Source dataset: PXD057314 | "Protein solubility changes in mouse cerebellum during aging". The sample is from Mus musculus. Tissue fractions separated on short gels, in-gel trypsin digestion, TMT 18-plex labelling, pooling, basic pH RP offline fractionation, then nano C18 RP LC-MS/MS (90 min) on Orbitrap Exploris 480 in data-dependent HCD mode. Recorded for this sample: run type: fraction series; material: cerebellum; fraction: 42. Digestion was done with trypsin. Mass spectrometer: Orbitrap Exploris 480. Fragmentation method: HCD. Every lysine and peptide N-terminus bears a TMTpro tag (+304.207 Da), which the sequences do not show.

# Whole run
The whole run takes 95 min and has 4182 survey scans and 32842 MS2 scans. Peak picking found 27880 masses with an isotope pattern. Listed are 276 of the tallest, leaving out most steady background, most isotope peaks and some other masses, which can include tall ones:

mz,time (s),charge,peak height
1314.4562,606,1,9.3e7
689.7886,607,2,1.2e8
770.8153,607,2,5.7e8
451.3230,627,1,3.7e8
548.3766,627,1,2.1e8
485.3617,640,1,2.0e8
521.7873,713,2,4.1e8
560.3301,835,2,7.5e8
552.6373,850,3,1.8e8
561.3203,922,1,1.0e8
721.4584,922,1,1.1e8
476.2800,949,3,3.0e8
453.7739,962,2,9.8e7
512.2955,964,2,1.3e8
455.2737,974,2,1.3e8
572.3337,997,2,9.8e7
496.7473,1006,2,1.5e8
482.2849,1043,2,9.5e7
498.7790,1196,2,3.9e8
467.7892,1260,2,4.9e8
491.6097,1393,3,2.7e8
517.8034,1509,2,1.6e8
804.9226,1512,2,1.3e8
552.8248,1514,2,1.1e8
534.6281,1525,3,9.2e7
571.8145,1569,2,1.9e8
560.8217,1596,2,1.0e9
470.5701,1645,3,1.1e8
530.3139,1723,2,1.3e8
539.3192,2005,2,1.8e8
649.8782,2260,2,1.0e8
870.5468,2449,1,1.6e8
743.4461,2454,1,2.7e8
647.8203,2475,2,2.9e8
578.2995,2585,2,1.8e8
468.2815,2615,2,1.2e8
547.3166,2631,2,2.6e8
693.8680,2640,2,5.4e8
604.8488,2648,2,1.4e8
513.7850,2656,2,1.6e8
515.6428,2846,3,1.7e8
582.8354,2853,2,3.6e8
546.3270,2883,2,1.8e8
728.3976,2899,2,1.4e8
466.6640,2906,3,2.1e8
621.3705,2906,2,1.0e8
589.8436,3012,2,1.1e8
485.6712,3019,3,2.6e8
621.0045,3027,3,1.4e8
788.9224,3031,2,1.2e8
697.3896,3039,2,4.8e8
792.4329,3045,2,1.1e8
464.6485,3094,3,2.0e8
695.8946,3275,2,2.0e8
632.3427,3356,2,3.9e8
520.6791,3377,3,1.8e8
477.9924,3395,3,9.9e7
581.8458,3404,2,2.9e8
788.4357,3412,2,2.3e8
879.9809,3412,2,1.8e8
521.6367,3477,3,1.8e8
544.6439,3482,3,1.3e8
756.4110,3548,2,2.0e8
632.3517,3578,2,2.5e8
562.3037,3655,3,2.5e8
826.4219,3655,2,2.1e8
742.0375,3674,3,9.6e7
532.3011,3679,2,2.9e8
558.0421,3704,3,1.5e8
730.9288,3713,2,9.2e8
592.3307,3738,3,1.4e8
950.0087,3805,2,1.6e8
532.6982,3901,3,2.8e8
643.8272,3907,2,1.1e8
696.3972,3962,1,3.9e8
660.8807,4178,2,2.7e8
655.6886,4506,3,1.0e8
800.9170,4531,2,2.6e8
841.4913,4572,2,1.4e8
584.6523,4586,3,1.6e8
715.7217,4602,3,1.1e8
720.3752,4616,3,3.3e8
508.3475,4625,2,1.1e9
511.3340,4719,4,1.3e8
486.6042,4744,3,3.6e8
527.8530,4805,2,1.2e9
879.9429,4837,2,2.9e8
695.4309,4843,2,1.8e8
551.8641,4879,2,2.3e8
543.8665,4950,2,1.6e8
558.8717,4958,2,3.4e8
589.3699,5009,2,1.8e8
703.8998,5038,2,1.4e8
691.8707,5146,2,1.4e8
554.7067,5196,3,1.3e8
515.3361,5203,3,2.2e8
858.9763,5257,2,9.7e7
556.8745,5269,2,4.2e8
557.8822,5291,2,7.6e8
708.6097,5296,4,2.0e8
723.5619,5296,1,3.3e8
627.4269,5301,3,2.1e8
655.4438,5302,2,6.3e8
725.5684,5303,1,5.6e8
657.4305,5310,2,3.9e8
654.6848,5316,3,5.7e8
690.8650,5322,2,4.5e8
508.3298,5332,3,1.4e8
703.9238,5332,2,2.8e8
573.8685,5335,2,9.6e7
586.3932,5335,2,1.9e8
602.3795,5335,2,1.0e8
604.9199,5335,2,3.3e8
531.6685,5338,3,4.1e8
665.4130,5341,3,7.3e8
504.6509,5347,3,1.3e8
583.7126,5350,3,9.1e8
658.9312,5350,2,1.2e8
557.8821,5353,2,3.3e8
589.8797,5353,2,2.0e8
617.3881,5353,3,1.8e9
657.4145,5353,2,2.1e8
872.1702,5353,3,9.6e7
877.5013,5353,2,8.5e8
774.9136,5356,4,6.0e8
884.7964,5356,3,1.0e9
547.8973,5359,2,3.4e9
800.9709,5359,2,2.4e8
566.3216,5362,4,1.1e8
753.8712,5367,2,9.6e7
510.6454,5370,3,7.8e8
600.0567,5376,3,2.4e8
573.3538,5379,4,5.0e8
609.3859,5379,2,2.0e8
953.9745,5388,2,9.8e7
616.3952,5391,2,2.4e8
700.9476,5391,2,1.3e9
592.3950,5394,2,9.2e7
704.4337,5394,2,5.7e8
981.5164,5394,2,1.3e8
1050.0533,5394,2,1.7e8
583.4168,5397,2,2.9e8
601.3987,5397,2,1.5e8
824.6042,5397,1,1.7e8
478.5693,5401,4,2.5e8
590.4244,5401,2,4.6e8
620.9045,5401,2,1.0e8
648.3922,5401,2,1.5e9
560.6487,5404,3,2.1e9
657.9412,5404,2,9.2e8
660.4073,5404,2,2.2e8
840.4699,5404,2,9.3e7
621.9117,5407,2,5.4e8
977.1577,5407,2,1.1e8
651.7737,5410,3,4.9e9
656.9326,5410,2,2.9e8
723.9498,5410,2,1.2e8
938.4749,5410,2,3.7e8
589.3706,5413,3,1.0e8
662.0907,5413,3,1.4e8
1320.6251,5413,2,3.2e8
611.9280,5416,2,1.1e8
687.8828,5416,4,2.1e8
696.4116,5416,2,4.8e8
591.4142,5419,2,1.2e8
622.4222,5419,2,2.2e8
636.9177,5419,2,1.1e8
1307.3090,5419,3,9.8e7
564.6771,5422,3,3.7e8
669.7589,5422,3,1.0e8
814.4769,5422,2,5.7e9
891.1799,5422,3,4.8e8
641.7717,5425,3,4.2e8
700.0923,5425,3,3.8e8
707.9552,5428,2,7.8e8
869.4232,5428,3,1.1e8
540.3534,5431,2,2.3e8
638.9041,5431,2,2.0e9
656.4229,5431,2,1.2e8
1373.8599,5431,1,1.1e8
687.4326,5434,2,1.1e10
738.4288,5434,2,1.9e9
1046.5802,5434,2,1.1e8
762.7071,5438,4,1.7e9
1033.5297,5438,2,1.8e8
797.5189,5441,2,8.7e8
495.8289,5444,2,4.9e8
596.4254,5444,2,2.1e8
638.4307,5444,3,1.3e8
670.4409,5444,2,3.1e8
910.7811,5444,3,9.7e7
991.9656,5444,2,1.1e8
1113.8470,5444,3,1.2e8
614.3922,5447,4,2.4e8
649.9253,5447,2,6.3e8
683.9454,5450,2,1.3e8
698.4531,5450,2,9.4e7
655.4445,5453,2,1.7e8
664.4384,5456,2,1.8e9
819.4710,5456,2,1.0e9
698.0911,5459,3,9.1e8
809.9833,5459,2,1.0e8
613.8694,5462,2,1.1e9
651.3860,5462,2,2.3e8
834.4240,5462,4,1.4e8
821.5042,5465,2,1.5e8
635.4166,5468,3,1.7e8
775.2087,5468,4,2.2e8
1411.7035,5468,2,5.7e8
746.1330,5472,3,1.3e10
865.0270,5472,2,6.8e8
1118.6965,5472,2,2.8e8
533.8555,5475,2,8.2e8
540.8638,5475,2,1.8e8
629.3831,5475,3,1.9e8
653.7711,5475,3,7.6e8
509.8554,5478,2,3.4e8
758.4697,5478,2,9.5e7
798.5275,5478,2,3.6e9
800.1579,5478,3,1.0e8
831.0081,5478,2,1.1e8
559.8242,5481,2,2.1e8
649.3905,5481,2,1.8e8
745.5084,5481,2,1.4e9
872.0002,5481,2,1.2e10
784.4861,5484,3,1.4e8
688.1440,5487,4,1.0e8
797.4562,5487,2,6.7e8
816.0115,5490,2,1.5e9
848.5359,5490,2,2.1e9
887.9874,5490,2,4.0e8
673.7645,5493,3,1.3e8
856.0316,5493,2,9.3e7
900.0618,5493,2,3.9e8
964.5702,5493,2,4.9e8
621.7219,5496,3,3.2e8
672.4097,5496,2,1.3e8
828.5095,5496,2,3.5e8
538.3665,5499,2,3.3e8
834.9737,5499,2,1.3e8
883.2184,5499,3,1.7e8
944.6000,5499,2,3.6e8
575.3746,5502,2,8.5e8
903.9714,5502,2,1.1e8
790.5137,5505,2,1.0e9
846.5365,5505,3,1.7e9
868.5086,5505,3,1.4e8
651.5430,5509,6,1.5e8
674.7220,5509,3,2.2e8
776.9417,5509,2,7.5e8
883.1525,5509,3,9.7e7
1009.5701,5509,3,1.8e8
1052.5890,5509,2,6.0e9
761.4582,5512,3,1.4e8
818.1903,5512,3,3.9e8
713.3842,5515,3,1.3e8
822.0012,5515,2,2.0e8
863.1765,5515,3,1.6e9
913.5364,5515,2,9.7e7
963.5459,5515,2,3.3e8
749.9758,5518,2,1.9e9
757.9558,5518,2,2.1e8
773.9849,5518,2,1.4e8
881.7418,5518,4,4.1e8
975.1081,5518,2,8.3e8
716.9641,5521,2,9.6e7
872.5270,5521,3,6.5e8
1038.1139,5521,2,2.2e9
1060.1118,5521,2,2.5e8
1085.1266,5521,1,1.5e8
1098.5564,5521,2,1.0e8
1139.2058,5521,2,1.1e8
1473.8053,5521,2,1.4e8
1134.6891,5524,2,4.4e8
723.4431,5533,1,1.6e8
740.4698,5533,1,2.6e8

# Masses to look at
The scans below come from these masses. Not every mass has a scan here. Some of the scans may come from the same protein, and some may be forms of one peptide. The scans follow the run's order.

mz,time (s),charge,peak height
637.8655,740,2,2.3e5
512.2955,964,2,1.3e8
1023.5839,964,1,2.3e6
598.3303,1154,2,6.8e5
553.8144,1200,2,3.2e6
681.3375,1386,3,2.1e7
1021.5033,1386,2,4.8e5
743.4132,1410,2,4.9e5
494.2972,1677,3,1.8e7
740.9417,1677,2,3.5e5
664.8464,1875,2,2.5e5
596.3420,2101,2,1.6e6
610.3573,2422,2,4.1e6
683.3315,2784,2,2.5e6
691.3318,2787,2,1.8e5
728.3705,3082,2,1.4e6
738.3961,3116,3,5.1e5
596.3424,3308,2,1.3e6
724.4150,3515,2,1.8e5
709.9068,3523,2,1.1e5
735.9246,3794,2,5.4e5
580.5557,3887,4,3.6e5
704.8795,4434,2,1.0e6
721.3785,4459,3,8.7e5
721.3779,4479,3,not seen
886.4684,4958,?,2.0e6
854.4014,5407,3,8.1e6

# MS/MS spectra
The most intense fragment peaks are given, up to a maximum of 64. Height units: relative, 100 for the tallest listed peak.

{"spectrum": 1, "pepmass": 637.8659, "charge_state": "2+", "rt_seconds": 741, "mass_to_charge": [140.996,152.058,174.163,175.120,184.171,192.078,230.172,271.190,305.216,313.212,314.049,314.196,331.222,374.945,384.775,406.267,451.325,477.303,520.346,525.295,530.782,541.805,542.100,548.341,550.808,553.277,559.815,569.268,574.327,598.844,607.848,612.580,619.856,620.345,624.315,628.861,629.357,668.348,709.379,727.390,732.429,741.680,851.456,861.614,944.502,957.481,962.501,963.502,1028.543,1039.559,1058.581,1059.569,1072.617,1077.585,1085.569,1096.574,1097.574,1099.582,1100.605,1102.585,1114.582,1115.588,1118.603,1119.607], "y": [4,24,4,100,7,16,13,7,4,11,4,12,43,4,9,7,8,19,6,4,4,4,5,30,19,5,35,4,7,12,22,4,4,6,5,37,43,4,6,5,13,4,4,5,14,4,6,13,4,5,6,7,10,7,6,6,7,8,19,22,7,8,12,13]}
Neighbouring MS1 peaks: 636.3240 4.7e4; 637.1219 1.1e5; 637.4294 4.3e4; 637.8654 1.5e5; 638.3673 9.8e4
Peptide call: TAAPSPDRR
Match confidence: moderate, 70%
Source protein: Potassium/sodium hyperpolarization-activated cyclic nucleotide-gated channel 2 (Hcn2, O88703), if the peptide is right
Peaks accounted for: 175.120 -> y1 | 305.216 -> tag ion | 313.212 -> y2-H2O | 314.196 -> y2-NH3 | 331.222 -> y2 | 406.267 -> b1 | 477.303 -> b2 | 520.346 -> a3 | 525.295 -> y4-H2O | 541.805 -> b8-H2O²⁺ | 548.341 -> b3 | 550.808 -> b8²⁺ | 553.277 -> int(PSPDR) | 628.861 -> parent-H2O²⁺ | 629.357 -> parent-NH3²⁺ | 709.379 -> y6-H2O | 727.390 -> y6 | 732.429 -> b5 | 851.456 -> y8-H2O | 944.502 -> b7 | 1072.617 -> a8 | 1100.605 -> b8

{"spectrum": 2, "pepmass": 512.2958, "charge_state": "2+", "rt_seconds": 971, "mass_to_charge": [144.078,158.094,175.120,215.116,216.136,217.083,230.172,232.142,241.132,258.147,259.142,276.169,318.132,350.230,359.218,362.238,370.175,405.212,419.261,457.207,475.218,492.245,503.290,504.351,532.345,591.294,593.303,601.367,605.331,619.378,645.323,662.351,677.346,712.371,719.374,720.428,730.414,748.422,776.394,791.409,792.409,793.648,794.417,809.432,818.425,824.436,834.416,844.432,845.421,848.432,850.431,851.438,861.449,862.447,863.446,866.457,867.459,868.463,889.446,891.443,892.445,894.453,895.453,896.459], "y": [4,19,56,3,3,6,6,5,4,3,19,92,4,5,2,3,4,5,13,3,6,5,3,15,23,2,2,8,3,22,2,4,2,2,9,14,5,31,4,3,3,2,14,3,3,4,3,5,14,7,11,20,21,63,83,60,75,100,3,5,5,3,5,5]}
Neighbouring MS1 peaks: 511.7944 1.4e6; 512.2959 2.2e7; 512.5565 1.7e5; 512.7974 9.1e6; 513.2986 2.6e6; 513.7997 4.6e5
Peptide call: GGISETR
Match confidence: very strong, 99%
Source protein: Band 4.1-like protein 2 (Epb41l2, O70318) (or a close relative)
Peaks accounted for: 158.094 -> y1-NH3 | 175.120 -> y1 | 258.147 -> int(GIS) | 259.142 -> y2-NH3 | 276.169 -> y2 | 318.132 -> int(SET) | 362.238 -> b1 | 405.212 -> y3 | 419.261 -> b2 | 475.218 -> y4-NH3 | 492.245 -> y4 | 503.290 -> parent-H2O²⁺ | 504.351 -> a3 | 532.345 -> b3 | 601.367 -> b4-H2O | 605.331 -> y5 | 619.378 -> b4 | 645.323 -> y6-NH3 | 662.351 -> y6 | 720.428 -> a5 | 730.414 -> b5-H2O | 748.422 -> b5

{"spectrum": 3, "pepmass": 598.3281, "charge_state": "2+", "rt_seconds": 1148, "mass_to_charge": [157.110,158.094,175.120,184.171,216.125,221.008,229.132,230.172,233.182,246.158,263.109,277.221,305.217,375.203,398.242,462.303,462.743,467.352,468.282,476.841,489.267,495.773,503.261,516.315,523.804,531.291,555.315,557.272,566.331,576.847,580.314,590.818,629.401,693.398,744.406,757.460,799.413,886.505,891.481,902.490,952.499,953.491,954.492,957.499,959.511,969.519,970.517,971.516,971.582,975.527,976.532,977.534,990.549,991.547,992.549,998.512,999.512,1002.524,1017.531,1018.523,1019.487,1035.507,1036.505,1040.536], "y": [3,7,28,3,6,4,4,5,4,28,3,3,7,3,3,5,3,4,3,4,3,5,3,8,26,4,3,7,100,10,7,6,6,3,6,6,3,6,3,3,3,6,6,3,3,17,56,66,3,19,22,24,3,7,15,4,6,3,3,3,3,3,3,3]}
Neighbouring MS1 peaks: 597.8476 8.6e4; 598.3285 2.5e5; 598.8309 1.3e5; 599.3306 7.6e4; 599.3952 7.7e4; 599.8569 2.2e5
Peptide call: M[Oxidation]QLQEAR
Match confidence: strong, 90%
Source protein: Protein unc-13 homolog A (Unc13a, Q4KUS2)
Peaks accounted for: 157.110 -> y1-H2O | 158.094 -> y1-NH3 | 175.120 -> y1 | 229.132 -> y2-NH3 | 246.158 -> y2 | 305.217 -> tag ion | 375.203 -> y3 | 503.261 -> y4 | 516.315 -> b2-CH4SO | 566.331 -> parent-CH4SO²⁺ | 580.314 -> b2 | 629.401 -> b3-CH4SO | 693.398 -> b3 | 744.406 -> y6 | 757.460 -> b4-CH4SO | 886.505 -> b5-CH4SO

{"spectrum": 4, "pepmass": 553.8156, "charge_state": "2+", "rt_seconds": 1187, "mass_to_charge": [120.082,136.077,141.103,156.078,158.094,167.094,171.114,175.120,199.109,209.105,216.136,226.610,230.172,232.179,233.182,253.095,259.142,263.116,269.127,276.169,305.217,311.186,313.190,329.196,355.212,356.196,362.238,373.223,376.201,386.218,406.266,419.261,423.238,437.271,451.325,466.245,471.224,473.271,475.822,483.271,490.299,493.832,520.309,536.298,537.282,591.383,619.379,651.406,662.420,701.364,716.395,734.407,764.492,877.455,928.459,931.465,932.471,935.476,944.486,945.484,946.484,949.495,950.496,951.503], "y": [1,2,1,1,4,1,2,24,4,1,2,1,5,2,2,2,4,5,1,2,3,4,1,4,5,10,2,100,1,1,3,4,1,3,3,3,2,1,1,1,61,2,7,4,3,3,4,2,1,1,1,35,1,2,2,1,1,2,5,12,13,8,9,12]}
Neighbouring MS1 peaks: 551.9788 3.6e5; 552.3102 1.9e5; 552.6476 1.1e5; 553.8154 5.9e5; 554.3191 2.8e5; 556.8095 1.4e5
Peptide call: TNVDPTR
Match confidence: very strong, 98%
Source protein: Centrosomal protein of 76 kDa (Cep76, Q0VEJ0)
Peaks accounted for: 158.094 -> y1-NH3 | 171.114 -> int(PT-CO) | 175.120 -> y1 | 199.109 -> int(PT) | 259.142 -> y2-NH3 | 276.169 -> y2 | 305.217 -> tag ion | 355.212 -> y3-H2O | 356.196 -> y3-NH3 | 373.223 -> y3 | 406.266 -> b1 | 471.224 -> y4-NH3 | 520.309 -> b2 | 591.383 -> a3 | 619.379 -> b3 | 701.364 -> y6 | 716.395 -> b4-H2O | 734.407 -> b4

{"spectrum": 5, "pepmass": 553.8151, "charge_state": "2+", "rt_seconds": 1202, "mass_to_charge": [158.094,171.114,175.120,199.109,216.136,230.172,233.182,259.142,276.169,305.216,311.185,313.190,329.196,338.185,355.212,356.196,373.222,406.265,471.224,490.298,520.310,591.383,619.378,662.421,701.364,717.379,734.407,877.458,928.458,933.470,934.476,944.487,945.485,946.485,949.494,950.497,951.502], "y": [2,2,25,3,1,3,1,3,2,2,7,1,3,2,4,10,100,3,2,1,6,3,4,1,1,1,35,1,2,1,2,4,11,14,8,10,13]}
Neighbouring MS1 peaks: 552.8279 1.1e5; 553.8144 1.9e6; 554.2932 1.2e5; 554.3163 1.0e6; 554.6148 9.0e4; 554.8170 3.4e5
Same precursor as scan 4 and at about the same time. Recurring here: that scan's b1, b2, b3, b4, y1, y2, y3 and y6.
Peptide call: TNVDPTR
Match confidence: very strong, 99%
Source protein: Centrosomal protein of 76 kDa (Cep76, Q0VEJ0)
Peaks accounted for: 158.094 -> y1-NH3 | 171.114 -> int(PT-CO) | 175.120 -> y1 | 199.109 -> int(PT) | 259.142 -> y2-NH3 | 276.169 -> y2 | 305.216 -> tag ion | 355.212 -> y3-H2O | 356.196 -> y3-NH3 | 373.222 -> y3 | 406.265 -> b1 | 471.224 -> y4-NH3 | 520.310 -> b2 | 591.383 -> a3 | 619.378 -> b3 | 701.364 -> y6 | 717.379 -> b4-NH3 | 734.407 -> b4

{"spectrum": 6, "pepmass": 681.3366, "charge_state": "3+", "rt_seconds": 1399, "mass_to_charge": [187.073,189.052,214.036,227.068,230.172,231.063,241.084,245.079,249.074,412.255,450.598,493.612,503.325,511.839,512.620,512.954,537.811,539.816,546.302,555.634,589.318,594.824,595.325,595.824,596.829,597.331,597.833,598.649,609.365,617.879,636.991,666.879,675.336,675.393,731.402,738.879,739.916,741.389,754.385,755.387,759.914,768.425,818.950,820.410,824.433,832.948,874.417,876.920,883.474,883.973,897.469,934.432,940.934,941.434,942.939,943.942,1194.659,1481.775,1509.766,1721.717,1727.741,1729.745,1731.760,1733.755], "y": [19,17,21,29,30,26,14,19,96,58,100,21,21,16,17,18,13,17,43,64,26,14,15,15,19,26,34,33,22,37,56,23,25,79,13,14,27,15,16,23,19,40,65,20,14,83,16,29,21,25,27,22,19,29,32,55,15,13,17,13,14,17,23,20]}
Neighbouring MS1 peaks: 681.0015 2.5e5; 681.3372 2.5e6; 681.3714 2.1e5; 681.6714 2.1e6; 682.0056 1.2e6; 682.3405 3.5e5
Peptide call: KREPDDEGEEDD
Match confidence: very strong, 99%
Source protein: Acidic leucine-rich nuclear phosphoprotein 32 family member A (Anp32a, O35381)
Peaks accounted for: 231.063 -> y2-H2O | 249.074 -> y2 | 503.325 -> b3-NH3²⁺ | 511.839 -> b3²⁺ | 609.365 -> b5-NH3²⁺ | 617.879 -> b5²⁺ | 666.879 -> b6-NH3²⁺ | 675.336 -> parent-H2O³⁺ | 675.393 -> b6²⁺ | 731.402 -> b7-NH3²⁺ | 739.916 -> b7²⁺ | 759.914 -> b8-NH3²⁺ | 768.425 -> b8²⁺ | 824.433 -> b9-NH3²⁺ | 832.948 -> b9²⁺ | 897.469 -> b10²⁺

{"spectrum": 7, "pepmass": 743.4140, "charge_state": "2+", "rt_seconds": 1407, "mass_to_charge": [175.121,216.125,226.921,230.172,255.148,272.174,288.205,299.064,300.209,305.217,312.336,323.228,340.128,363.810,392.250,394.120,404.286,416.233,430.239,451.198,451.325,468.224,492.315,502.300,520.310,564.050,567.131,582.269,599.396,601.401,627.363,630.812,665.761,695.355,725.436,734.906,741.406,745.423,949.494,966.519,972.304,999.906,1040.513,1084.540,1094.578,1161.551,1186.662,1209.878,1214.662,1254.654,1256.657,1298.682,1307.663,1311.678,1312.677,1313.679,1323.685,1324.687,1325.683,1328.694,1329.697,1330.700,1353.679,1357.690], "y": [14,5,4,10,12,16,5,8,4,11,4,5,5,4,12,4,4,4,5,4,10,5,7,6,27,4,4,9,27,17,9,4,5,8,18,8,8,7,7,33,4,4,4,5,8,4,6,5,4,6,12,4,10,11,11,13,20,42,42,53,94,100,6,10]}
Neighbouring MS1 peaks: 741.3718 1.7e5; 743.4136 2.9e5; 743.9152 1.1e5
Peptide call: SQPQNQNIPR
Match confidence: very strong, 99%
Source protein: Interferon-activable protein 204 (Ifi204, P0DOV2) (or a close relative)
Peaks accounted for: 175.121 -> y1 | 255.148 -> y2-NH3 | 272.174 -> y2 | 305.217 -> tag ion | 392.250 -> b1 | 468.224 -> int(QPQN) | 492.315 -> a2 | 502.300 -> b2-H2O | 520.310 -> b2 | 582.269 -> int(PQNQN) | 627.363 -> y5 | 695.355 -> int(PQNQNI) | 734.906 -> parent-NH3²⁺ | 741.406 -> y6 | 745.423 -> b4 | 949.494 -> y8-NH3 | 966.519 -> y8 | 1084.540 -> b7-NH3 | 1094.578 -> y9 | 1186.662 -> a8 | 1214.662 -> b8

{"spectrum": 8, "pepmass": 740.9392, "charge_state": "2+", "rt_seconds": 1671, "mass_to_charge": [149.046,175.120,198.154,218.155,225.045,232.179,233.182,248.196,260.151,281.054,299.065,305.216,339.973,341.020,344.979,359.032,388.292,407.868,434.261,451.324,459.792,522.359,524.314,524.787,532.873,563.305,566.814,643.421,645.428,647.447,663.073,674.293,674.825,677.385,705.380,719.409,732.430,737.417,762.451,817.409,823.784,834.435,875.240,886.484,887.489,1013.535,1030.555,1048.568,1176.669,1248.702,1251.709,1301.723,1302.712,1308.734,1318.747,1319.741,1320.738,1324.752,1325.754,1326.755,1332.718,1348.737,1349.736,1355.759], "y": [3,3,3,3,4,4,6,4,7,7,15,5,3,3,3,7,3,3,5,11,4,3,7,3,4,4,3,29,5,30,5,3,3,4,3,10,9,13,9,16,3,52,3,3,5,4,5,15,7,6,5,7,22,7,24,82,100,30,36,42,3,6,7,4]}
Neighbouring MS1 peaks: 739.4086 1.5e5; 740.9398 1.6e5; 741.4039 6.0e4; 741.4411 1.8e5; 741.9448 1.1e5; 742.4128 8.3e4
Peptide call: EERDPVK
Match confidence: strong, 90%
Source protein: Contactin-2 (Cntn2, Q61330)
Peaks accounted for: 305.216 -> tag ion | 434.261 -> b1 | 451.324 -> y1 | 459.792 -> y5²⁺ | 524.314 -> y6²⁺ | 563.305 -> b2 | 647.447 -> y3 | 719.409 -> b3 | 732.430 -> parent-NH3²⁺ | 817.409 -> b4-NH3 | 834.435 -> b4 | 1013.535 -> b6-NH3 | 1030.555 -> b6

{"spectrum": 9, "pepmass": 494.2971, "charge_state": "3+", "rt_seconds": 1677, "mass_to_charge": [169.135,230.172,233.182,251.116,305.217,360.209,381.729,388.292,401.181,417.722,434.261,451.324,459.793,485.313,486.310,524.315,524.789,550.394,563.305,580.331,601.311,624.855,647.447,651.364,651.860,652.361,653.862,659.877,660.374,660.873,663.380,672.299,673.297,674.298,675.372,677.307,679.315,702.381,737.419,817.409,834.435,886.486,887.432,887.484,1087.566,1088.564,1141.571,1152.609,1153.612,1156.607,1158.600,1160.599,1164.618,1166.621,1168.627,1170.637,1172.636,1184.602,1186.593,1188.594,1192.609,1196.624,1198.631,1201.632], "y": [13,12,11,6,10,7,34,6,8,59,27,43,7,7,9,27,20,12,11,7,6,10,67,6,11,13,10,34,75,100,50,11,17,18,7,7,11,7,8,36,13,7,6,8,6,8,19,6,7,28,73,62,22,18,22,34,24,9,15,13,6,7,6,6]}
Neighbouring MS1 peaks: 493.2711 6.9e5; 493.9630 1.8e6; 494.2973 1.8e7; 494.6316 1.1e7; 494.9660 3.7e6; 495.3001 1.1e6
The same neutral mass as scan 8, in a different charge state and at about the same time. Shared peaks include scan 8's b1, b2, b4, y1, y3, y5²⁺ and y6²⁺.
Peptide call: EERDPVK
Match confidence: very strong, 99%
Source protein: Contactin-2 (Cntn2, Q61330)
Peaks accounted for: 305.217 -> tag ion | 360.209 -> b3²⁺ | 401.181 -> int(ERD) | 417.722 -> b4²⁺ | 434.261 -> b1 | 451.324 -> y1 | 459.793 -> y5²⁺ | 524.315 -> y6²⁺ | 550.394 -> y2 | 563.305 -> b2 | 647.447 -> y3 | 702.381 -> b3-NH3 | 817.409 -> b4-NH3 | 834.435 -> b4

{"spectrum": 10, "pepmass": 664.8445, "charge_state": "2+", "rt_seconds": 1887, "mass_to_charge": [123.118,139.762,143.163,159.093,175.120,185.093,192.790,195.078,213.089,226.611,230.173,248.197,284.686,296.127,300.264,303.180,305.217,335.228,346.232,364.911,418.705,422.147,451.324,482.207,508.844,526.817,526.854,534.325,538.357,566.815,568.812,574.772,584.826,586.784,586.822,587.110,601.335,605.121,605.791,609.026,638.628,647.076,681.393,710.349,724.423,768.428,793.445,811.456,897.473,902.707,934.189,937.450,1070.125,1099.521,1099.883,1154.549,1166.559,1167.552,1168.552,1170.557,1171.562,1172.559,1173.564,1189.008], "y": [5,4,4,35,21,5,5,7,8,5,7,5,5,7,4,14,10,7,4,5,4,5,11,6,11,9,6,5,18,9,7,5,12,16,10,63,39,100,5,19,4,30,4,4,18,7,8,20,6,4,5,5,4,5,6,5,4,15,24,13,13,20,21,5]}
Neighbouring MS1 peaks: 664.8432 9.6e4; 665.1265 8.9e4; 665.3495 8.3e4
Peptide call: SAAFSEEQR
Match confidence: strong, 90%
Source protein: Peroxisome assembly protein 26 (Pex26, Q8BGI5)
Peaks accounted for: 175.120 -> y1 | 303.180 -> y2 | 305.217 -> tag ion | 534.325 -> b3 | 681.393 -> b4 | 768.428 -> b5 | 897.473 -> b6 | 937.450 -> y8

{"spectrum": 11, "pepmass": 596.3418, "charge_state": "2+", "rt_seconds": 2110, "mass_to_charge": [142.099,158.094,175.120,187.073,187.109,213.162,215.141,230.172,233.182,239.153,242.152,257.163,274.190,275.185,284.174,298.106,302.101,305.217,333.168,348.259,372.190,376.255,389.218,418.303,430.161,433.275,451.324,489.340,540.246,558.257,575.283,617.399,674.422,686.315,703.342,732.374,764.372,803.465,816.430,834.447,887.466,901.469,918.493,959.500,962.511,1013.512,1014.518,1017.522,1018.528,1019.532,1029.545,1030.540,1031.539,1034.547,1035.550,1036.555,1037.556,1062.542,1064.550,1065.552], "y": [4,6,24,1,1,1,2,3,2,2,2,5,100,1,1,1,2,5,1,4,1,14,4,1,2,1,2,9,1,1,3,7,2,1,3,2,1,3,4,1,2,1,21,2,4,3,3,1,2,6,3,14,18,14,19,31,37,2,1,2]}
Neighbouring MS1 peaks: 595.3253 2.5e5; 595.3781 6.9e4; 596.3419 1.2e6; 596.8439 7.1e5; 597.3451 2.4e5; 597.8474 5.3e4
Peptide call: ALQGEDVR
Match confidence: very strong, 99%
Source protein: cGMP-dependent protein kinase 1 (Prkg1, P0C605)
Peaks accounted for: 158.094 -> y1-NH3 | 175.120 -> y1 | 187.073 -> int(GE) | 242.152 -> int(LQ) | 257.163 -> y2-NH3 | 274.190 -> y2 | 302.101 -> int(GED) | 305.217 -> tag ion | 348.259 -> a1 | 372.190 -> y3-NH3 | 376.255 -> b1 | 389.218 -> y3 | 430.161 -> int(QGED) | 489.340 -> b2 | 558.257 -> y5-NH3 | 575.283 -> y5 | 617.399 -> b3 | 674.422 -> b4 | 686.315 -> y6-NH3 | 703.342 -> y6 | 803.465 -> b5 | 816.430 -> y7 | 901.469 -> b6-NH3 | 918.493 -> b6

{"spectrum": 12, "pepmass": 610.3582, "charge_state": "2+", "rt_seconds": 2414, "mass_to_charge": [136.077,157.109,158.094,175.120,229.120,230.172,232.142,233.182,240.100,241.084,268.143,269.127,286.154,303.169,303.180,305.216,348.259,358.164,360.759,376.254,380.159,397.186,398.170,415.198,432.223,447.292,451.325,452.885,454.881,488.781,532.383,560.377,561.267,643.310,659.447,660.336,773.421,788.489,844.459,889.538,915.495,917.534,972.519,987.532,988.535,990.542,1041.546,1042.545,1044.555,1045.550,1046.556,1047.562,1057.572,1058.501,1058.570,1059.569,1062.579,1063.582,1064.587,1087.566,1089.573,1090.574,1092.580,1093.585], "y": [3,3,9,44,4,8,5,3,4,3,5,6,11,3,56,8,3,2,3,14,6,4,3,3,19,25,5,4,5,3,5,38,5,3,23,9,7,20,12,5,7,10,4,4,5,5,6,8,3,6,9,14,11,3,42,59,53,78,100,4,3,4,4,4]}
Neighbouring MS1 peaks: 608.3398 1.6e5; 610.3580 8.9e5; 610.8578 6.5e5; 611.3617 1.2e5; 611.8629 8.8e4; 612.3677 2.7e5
Peptide call: AAIVEEQR
Match confidence: very strong, 99%
Source protein: Coiled-coil domain-containing protein 91 (Ccdc91, Q9D8L5)
Peaks accounted for: 157.109 -> y1-H2O | 158.094 -> y1-NH3 | 175.120 -> y1 | 286.154 -> y2-NH3 | 303.180 -> y2 | 305.216 -> tag ion | 348.259 -> a1 | 358.164 -> int(VEE) | 376.254 -> b1 | 415.198 -> y3-NH3 | 432.223 -> y3 | 447.292 -> b2 | 532.383 -> a3 | 560.377 -> b3 | 561.267 -> y4 | 643.310 -> y5-NH3 | 659.447 -> b4 | 660.336 -> y5 | 773.421 -> y6 | 788.489 -> b5 | 844.459 -> y7 | 889.538 -> a6 | 917.534 -> b6

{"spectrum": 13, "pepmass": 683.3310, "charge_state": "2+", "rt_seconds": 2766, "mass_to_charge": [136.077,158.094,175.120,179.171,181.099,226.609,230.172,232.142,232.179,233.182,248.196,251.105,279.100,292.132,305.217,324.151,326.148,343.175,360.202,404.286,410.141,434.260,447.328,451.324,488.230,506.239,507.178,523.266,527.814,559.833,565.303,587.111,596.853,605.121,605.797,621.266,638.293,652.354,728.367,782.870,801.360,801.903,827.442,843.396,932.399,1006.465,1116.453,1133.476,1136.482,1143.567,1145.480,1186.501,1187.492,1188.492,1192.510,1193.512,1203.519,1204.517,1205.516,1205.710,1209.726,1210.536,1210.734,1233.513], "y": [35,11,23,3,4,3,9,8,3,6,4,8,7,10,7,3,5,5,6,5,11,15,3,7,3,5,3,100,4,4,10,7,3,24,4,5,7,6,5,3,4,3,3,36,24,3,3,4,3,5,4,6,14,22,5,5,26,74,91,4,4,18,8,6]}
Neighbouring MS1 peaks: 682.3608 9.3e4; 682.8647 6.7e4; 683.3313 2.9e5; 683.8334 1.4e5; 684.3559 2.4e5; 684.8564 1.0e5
Peptide call: EMYDYQGR
Match confidence: very strong, 99%
Source protein: Pre-mRNA-processing factor 17 (Cdc40, Q9DC48)
Peaks accounted for: 136.077 -> immonium Y | 158.094 -> y1-NH3 | 175.120 -> y1 | 232.142 -> y2 | 305.217 -> tag ion | 343.175 -> y3-NH3 | 360.202 -> y3 | 410.141 -> int(MYD) | 434.260 -> b1 | 506.239 -> y4-NH3 | 523.266 -> y4 | 565.303 -> b2 | 621.266 -> y5-NH3 | 638.293 -> y5 | 728.367 -> b3 | 801.360 -> y6 | 843.396 -> b4 | 932.399 -> y7 | 1006.465 -> b5

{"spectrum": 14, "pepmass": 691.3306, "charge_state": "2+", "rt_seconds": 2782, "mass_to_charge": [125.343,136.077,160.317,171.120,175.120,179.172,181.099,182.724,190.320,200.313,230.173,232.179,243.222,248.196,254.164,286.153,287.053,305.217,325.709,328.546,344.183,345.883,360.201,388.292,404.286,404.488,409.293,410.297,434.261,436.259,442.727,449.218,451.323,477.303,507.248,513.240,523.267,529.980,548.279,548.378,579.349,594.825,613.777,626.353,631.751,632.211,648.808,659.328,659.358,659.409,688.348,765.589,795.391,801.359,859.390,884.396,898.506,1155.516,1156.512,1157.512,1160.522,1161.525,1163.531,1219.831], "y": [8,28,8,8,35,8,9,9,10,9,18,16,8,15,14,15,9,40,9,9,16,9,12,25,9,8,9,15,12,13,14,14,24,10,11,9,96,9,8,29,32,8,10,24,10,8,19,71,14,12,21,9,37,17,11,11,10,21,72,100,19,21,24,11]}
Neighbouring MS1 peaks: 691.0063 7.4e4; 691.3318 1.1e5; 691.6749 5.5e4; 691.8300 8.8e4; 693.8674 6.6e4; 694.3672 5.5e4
Compared with scan 13, this peptide measures about 16.00 Da heavier. Shared peaks include that scan's b1, y1, y3, y4 and y6. Moved by the same mass: that scan's b4 to 859.390.
Peptide call: EM[Oxidation]YDYQGR
Match confidence: strong, 95%
Source protein: Pre-mRNA-processing factor 17 (Cdc40, Q9DC48)
Peaks accounted for: 136.077 -> immonium Y | 175.120 -> y1 | 305.217 -> tag ion | 360.201 -> y3 | 434.261 -> b1 | 523.267 -> y4 | 659.328 -> parent-CH4SO²⁺ | 795.391 -> b4-CH4SO | 801.359 -> y6 | 859.390 -> b4 | 884.396 -> y7-CH4SO

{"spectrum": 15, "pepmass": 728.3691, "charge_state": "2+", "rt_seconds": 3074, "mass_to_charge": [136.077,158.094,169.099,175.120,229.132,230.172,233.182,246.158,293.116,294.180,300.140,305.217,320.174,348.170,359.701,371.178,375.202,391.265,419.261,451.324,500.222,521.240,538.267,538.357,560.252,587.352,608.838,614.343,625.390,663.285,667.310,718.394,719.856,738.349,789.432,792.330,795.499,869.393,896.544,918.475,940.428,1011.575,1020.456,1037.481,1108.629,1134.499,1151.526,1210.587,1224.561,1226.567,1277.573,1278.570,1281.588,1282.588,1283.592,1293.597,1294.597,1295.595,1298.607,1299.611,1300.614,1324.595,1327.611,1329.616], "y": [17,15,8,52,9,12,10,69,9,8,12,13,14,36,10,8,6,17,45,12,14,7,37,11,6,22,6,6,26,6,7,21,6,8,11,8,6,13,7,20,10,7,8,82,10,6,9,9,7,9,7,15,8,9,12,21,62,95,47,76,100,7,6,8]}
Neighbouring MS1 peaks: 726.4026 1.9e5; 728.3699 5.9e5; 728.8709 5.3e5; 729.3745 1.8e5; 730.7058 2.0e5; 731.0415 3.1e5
Peptide call: NPAMAEYEAR
Match confidence: very strong, 99%
Source protein: E3 ubiquitin-protein ligase XIAP (Xiap, Q60989)
Peaks accounted for: 136.077 -> immonium Y | 158.094 -> y1-NH3 | 175.120 -> y1 | 229.132 -> y2-NH3 | 246.158 -> y2 | 300.140 -> int(PAM) | 305.217 -> tag ion | 371.178 -> int(PAMA) | 375.202 -> y3 | 391.265 -> a1 | 419.261 -> b1 | 500.222 -> int(PAMAE) | 521.240 -> y4-NH3 | 538.267 -> y4 | 587.352 -> b3 | 663.285 -> int(PAMAEY) | 667.310 -> y5 | 718.394 -> b4 | 719.856 -> parent-NH3²⁺ | 738.349 -> y6 | 789.432 -> b5 | 869.393 -> y7 | 918.475 -> b6 | 940.428 -> y8 | 1020.456 -> y9-NH3 | 1037.481 -> y9 | 1210.587 -> b8

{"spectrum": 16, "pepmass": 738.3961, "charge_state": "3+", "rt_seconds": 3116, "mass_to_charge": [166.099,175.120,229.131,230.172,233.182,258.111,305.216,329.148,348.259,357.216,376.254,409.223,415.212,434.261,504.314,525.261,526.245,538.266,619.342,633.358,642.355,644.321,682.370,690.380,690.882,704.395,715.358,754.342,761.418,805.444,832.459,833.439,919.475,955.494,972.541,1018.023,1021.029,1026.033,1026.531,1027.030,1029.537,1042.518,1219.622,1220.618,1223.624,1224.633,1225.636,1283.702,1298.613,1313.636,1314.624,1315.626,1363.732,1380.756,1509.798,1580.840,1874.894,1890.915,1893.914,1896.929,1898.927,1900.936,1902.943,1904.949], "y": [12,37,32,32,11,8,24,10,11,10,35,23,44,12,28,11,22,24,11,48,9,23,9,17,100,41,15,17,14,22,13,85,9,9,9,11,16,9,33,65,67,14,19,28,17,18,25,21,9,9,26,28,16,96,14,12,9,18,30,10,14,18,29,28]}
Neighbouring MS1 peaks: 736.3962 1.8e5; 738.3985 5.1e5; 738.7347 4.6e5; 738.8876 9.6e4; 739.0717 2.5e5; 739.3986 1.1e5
Peptide call: AQEAEPPKSEESFR
Match confidence: strong, 90%
Source protein: Protein unc-13 homolog A (Unc13a, Q4KUS2)
Peaks accounted for: 175.120 -> y1 | 258.111 -> int(QE) | 305.216 -> tag ion | 329.148 -> int(QEA) | 348.259 -> a1 | 376.254 -> b1 | 409.223 -> y3 | 504.314 -> b2 | 538.266 -> y4 | 633.358 -> b3 | 642.355 -> y8²⁺ | 682.370 -> y9-NH3²⁺ | 690.882 -> y9²⁺ | 704.395 -> b4 | 754.342 -> y6 | 805.444 -> a5 | 833.439 -> b5 | 919.475 -> y13²⁺ | 972.541 -> int(PPKSEE) | 1283.702 -> y8 | 1363.732 -> y9-NH3 | 1380.756 -> y9 | 1509.798 -> y10 | 1580.840 -> y11

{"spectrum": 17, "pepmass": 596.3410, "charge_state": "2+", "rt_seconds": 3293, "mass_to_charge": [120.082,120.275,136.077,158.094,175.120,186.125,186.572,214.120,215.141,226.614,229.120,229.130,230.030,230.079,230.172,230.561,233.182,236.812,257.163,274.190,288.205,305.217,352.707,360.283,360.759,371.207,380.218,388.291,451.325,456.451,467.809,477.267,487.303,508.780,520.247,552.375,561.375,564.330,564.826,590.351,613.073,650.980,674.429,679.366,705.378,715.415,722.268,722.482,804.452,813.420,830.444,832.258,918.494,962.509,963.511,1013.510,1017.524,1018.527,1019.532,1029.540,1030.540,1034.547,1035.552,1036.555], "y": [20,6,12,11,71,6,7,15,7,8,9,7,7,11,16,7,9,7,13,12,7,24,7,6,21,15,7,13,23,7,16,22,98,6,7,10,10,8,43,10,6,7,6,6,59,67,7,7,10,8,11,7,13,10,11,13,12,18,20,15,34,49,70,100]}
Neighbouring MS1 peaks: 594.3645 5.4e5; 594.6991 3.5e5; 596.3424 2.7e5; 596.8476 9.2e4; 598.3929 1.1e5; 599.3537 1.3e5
Peptide call: GDLDVNVR
Match confidence: very strong, 99%
Source protein: Bridge-like lipid transfer protein family member 2 (Bltp2, Q5SYL3)
Peaks accounted for: 158.094 -> y1-NH3 | 175.120 -> y1 | 257.163 -> y2-NH3 | 274.190 -> y2 | 305.217 -> tag ion | 371.207 -> y3-NH3 | 477.267 -> b2 | 487.303 -> y4 | 590.351 -> b3 | 705.378 -> b4 | 715.415 -> y6 | 804.452 -> b5 | 813.420 -> y7-NH3 | 830.444 -> y7 | 918.494 -> b6

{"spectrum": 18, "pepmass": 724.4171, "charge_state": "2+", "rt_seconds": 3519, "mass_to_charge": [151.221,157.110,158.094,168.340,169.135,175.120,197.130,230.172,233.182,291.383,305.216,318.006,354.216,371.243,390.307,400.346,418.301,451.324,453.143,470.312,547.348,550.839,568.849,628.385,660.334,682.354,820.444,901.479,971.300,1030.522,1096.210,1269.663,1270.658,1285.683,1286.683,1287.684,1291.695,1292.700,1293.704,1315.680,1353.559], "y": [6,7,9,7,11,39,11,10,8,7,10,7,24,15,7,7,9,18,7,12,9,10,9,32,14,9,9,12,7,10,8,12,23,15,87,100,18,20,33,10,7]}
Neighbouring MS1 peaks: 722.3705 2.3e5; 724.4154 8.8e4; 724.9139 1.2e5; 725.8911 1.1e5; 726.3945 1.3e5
Peptide call: IESGEGTVPVR
Match confidence: strong, 85%
Source protein: Double-stranded RNA-specific editase B2 (Adarb2, Q9JI20)
Peaks accounted for: 157.110 -> y1-H2O | 158.094 -> y1-NH3 | 175.120 -> y1 | 305.216 -> tag ion | 354.216 -> y3-NH3 | 371.243 -> y3 | 390.307 -> a1 | 418.301 -> b1 | 470.312 -> y4 | 547.348 -> b2 | 628.385 -> y6 | 820.444 -> b5 | 901.479 -> y9 | 1030.522 -> y10

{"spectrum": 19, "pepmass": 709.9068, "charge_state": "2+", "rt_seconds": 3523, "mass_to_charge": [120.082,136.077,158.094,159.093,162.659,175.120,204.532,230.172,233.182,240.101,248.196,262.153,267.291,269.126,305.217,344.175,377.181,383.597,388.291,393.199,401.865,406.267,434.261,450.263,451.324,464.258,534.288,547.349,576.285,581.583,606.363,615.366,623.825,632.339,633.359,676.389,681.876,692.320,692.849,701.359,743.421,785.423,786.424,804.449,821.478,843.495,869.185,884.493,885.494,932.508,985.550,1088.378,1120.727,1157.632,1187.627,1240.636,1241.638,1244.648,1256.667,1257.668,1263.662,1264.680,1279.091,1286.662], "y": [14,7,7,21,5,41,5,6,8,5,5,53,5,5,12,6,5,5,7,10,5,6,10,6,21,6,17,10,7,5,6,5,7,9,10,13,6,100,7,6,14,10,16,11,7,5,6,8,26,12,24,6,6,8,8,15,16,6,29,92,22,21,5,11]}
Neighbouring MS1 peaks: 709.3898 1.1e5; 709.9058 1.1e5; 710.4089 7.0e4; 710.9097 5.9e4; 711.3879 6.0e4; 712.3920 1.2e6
Peptide call: ELEQQLQAR
Match confidence: very strong, 99%
Source protein: EF-hand calcium-binding domain-containing protein 4A (Cracr2b, Q80ZJ8)
Peaks accounted for: 158.094 -> y1-NH3 | 175.120 -> y1 | 305.217 -> tag ion | 406.267 -> a1 | 434.261 -> b1 | 547.349 -> b2 | 615.366 -> y5 | 676.389 -> b3 | 743.421 -> y6 | 804.449 -> b4 | 932.508 -> b5 | 985.550 -> y8
Likely also present: NDVPLPTDSR, 2+, precursor 709.39. Ions: 262.153 -> y2 | 377.181 -> y3 | 534.288 -> b2 | 633.359 -> b3 | 785.423 -> y7 | 843.495 -> b5 | 884.493 -> y8

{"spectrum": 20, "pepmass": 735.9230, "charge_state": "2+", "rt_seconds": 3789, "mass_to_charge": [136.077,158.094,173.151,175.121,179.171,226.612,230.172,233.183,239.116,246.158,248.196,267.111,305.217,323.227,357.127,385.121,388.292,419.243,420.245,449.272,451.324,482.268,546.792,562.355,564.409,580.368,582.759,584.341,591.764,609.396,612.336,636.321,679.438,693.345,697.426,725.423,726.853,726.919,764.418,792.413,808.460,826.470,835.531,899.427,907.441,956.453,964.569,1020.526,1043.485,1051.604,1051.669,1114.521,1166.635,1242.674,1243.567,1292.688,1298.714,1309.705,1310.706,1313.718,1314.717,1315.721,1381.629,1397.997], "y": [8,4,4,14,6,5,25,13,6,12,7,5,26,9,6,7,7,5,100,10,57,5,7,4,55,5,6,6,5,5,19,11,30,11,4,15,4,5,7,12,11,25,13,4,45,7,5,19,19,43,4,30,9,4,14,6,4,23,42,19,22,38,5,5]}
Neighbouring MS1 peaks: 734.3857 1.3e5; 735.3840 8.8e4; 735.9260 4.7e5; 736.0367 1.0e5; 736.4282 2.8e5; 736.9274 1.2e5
Peptide call: DSEGVDIK
Match confidence: very strong, 99%
Source protein: Band 4.1-like protein 2 (Epb41l2, O70318)
Peaks accounted for: 305.217 -> tag ion | 420.245 -> b1 | 451.324 -> y1 | 564.409 -> y2 | 636.321 -> b3 | 679.438 -> y3 | 693.345 -> b4 | 726.919 -> parent-H2O²⁺ | 764.418 -> a5 | 792.413 -> b5 | 835.531 -> y5 | 907.441 -> b6 | 964.569 -> y6 | 1020.526 -> b7 | 1051.604 -> y7

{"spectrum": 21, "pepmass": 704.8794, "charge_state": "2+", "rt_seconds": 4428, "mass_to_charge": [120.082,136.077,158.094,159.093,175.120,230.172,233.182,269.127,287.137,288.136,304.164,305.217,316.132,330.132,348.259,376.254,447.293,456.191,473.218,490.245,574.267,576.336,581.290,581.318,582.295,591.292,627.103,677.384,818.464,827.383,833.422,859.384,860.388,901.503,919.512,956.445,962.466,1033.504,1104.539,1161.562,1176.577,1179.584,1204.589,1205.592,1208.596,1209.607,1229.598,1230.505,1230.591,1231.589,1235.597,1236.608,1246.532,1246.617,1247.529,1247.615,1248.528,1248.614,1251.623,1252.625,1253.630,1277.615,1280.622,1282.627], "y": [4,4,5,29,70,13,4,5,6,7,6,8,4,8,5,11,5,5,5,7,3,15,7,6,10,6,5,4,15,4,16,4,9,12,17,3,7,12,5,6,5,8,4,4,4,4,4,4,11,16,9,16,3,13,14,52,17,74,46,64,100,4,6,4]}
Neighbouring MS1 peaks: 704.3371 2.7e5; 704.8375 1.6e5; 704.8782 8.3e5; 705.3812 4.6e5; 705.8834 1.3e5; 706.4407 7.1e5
Peptide call: AAEELTWER
Match confidence: very strong, 99%
Source protein: E3 ubiquitin-protein ligase MARCHF6 (Marchf6, Q6ZQ89)
Peaks accounted for: 158.094 -> y1-NH3 | 159.093 -> immonium W | 175.120 -> y1 | 287.137 -> y2-NH3 | 304.164 -> y2 | 305.217 -> tag ion | 330.132 -> int(AEE) | 348.259 -> a1 | 376.254 -> b1 | 447.293 -> b2 | 473.218 -> y3-NH3 | 490.245 -> y3 | 574.267 -> y4-NH3 | 576.336 -> b3 | 591.292 -> y4 | 818.464 -> b5 | 833.422 -> y6 | 901.503 -> b6-H2O | 919.512 -> b6 | 962.466 -> y7 | 1033.504 -> y8

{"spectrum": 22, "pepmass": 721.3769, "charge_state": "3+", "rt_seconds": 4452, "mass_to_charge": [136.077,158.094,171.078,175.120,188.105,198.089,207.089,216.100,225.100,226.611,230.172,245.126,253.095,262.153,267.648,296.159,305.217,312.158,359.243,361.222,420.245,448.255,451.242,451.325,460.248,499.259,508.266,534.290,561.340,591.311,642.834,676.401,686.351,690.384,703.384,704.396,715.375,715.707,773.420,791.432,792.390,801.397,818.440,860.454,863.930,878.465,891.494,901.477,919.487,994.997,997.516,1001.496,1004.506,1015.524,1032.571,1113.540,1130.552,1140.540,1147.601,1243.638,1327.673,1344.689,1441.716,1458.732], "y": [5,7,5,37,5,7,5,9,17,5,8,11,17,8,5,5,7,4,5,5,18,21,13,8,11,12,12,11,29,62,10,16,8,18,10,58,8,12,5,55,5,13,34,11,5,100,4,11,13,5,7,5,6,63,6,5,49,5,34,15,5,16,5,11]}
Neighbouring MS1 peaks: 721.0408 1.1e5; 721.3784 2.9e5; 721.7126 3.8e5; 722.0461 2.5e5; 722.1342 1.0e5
Peptide call: DNGLNTLDHSTEISVSR
Match confidence: very strong, 99%
Source protein: Dystrobrevin beta (Dtnb, O70585)
Peaks accounted for: 158.094 -> y1-NH3 | 175.120 -> y1 | 188.105 -> int(NT-CO) | 198.089 -> int(NT-H2O) | 207.089 -> int(HS-H2O) | 216.100 -> int(NT) | 225.100 -> int(HS) | 245.126 -> y2-NH3 | 253.095 -> int(DH) | 262.153 -> y2 | 305.217 -> tag ion | 361.222 -> y3 | 420.245 -> b1 | 448.255 -> y4 | 499.259 -> y9-H2O²⁺ | 508.266 -> y9²⁺ | 534.290 -> b2 | 561.340 -> y5 | 591.311 -> b3 | 642.834 -> b9²⁺ | 676.401 -> a4 | 686.351 -> b10²⁺ | 690.384 -> y6 | 704.396 -> b4 | 715.375 -> parent-H2O³⁺ | 715.707 -> parent-NH3³⁺ | 773.420 -> y7-H2O | 791.432 -> y7 | 792.390 -> b12-H2O²⁺ | 801.397 -> b12²⁺ | 818.440 -> b5 | 860.454 -> y8-H2O | 878.465 -> y8 | 891.494 -> a6 | 901.477 -> b6-H2O | 919.487 -> b6 | 997.516 -> y9-H2O | 1015.524 -> y9 | 1032.571 -> b7 | 1130.552 -> y10 | 1147.601 -> b8 | 1243.638 -> y11 | 1344.689 -> y12 | 1441.716 -> y13-NH3 | 1458.732 -> y13

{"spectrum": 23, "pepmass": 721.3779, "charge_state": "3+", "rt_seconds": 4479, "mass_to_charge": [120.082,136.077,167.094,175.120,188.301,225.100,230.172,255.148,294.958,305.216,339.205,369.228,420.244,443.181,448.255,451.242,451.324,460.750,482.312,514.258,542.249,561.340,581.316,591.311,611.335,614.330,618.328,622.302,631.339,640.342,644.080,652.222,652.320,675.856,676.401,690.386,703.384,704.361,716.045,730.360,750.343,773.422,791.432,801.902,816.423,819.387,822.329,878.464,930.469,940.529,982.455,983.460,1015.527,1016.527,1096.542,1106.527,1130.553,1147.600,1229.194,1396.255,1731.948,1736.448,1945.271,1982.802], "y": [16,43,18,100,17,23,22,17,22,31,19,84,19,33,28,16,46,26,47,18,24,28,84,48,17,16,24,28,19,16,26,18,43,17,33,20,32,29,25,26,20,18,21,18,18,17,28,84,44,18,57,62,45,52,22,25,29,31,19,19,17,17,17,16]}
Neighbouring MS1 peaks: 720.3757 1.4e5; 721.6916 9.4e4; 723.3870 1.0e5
Same precursor as scan 22 and at about the same time. Shared peaks include scan 22's y1, y4, y5, y6, y7, y8, y9 and y10.
Peptide call: DNGLNTLDHSTEISVSR
Match confidence: very strong, 99%
Source protein: Dystrobrevin beta (Dtnb, O70585)
Peaks accounted for: 175.120 -> y1 | 305.216 -> tag ion | 420.244 -> b1 | 448.255 -> y4 | 561.340 -> y5 | 591.311 -> b3 | 690.386 -> y6 | 773.422 -> y7-H2O | 791.432 -> y7 | 878.464 -> y8 | 1015.527 -> y9 | 1016.527 -> y9 M+1 | 1130.553 -> y10 | 1147.600 -> b8

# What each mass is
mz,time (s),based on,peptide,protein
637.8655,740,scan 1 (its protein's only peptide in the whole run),TAAPSPDRR (uncertain),"Hcn2, if the peptide is right (rests on one peptide)"
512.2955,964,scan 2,GGISETR,Epb41l2 (or a close relative)
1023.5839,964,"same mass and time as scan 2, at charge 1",GGISETR,Epb41l2 (or a close relative)
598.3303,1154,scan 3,M[Oxidation]QLQEAR,Unc13a
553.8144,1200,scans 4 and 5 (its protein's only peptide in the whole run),TNVDPTR,Cep76 (rests on one peptide)
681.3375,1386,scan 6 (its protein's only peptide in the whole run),KREPDDEGEEDD,Anp32a (rests on one peptide)
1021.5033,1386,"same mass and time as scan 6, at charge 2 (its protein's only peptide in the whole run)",KREPDDEGEEDD,Anp32a (rests on one peptide)
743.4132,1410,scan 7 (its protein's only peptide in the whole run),SQPQNQNIPR,Ifi204 (or a close relative) (rests on one peptide)
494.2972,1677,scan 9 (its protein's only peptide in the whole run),EERDPVK,Cntn2 (rests on one peptide)
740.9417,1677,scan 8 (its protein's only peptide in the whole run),EERDPVK,Cntn2 (rests on one peptide)
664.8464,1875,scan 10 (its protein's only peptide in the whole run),SAAFSEEQR,Pex26 (rests on one peptide)
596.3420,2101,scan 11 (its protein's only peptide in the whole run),ALQGEDVR,Prkg1 (rests on one peptide)
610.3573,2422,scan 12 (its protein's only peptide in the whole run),AAIVEEQR,Ccdc91 (rests on one peptide)
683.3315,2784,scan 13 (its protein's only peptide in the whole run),EMYDYQGR,Cdc40 (rests on one peptide)
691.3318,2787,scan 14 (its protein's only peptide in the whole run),EM[Oxidation]YDYQGR,Cdc40 (rests on one peptide)
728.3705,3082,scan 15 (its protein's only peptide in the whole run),NPAMAEYEAR,Xiap (rests on one peptide)
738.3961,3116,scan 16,AQEAEPPKSEESFR,Unc13a
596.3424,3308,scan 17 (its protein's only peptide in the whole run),GDLDVNVR,Bltp2 (rests on one peptide)
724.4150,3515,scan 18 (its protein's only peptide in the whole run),IESGEGTVPVR,Adarb2 (rests on one peptide)
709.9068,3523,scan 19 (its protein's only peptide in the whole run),ELEQQLQAR,Cracr2b (rests on one peptide)
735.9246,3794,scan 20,DSEGVDIK,Epb41l2
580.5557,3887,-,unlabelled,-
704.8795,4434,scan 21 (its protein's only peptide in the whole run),AAEELTWER,Marchf6 (rests on one peptide)
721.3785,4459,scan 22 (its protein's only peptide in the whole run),DNGLNTLDHSTEISVSR,Dtnb (rests on one peptide)
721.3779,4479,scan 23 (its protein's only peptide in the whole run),DNGLNTLDHSTEISVSR,Dtnb (rests on one peptide)
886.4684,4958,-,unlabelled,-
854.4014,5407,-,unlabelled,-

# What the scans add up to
- Scans 2 and 20: 2 peptides of Band 4.1-like protein 2 (Epb41l2, O70318). These scans cover residues 406-413 and 930-936 of its 988 residues. 1 of the peptides could also come from a close relative.
- Scans 3 and 16: 2 peptides of Protein unc-13 homolog A (Unc13a, Q4KUS2). These scans cover residues 426-439 and 469-475 of its 1712 residues.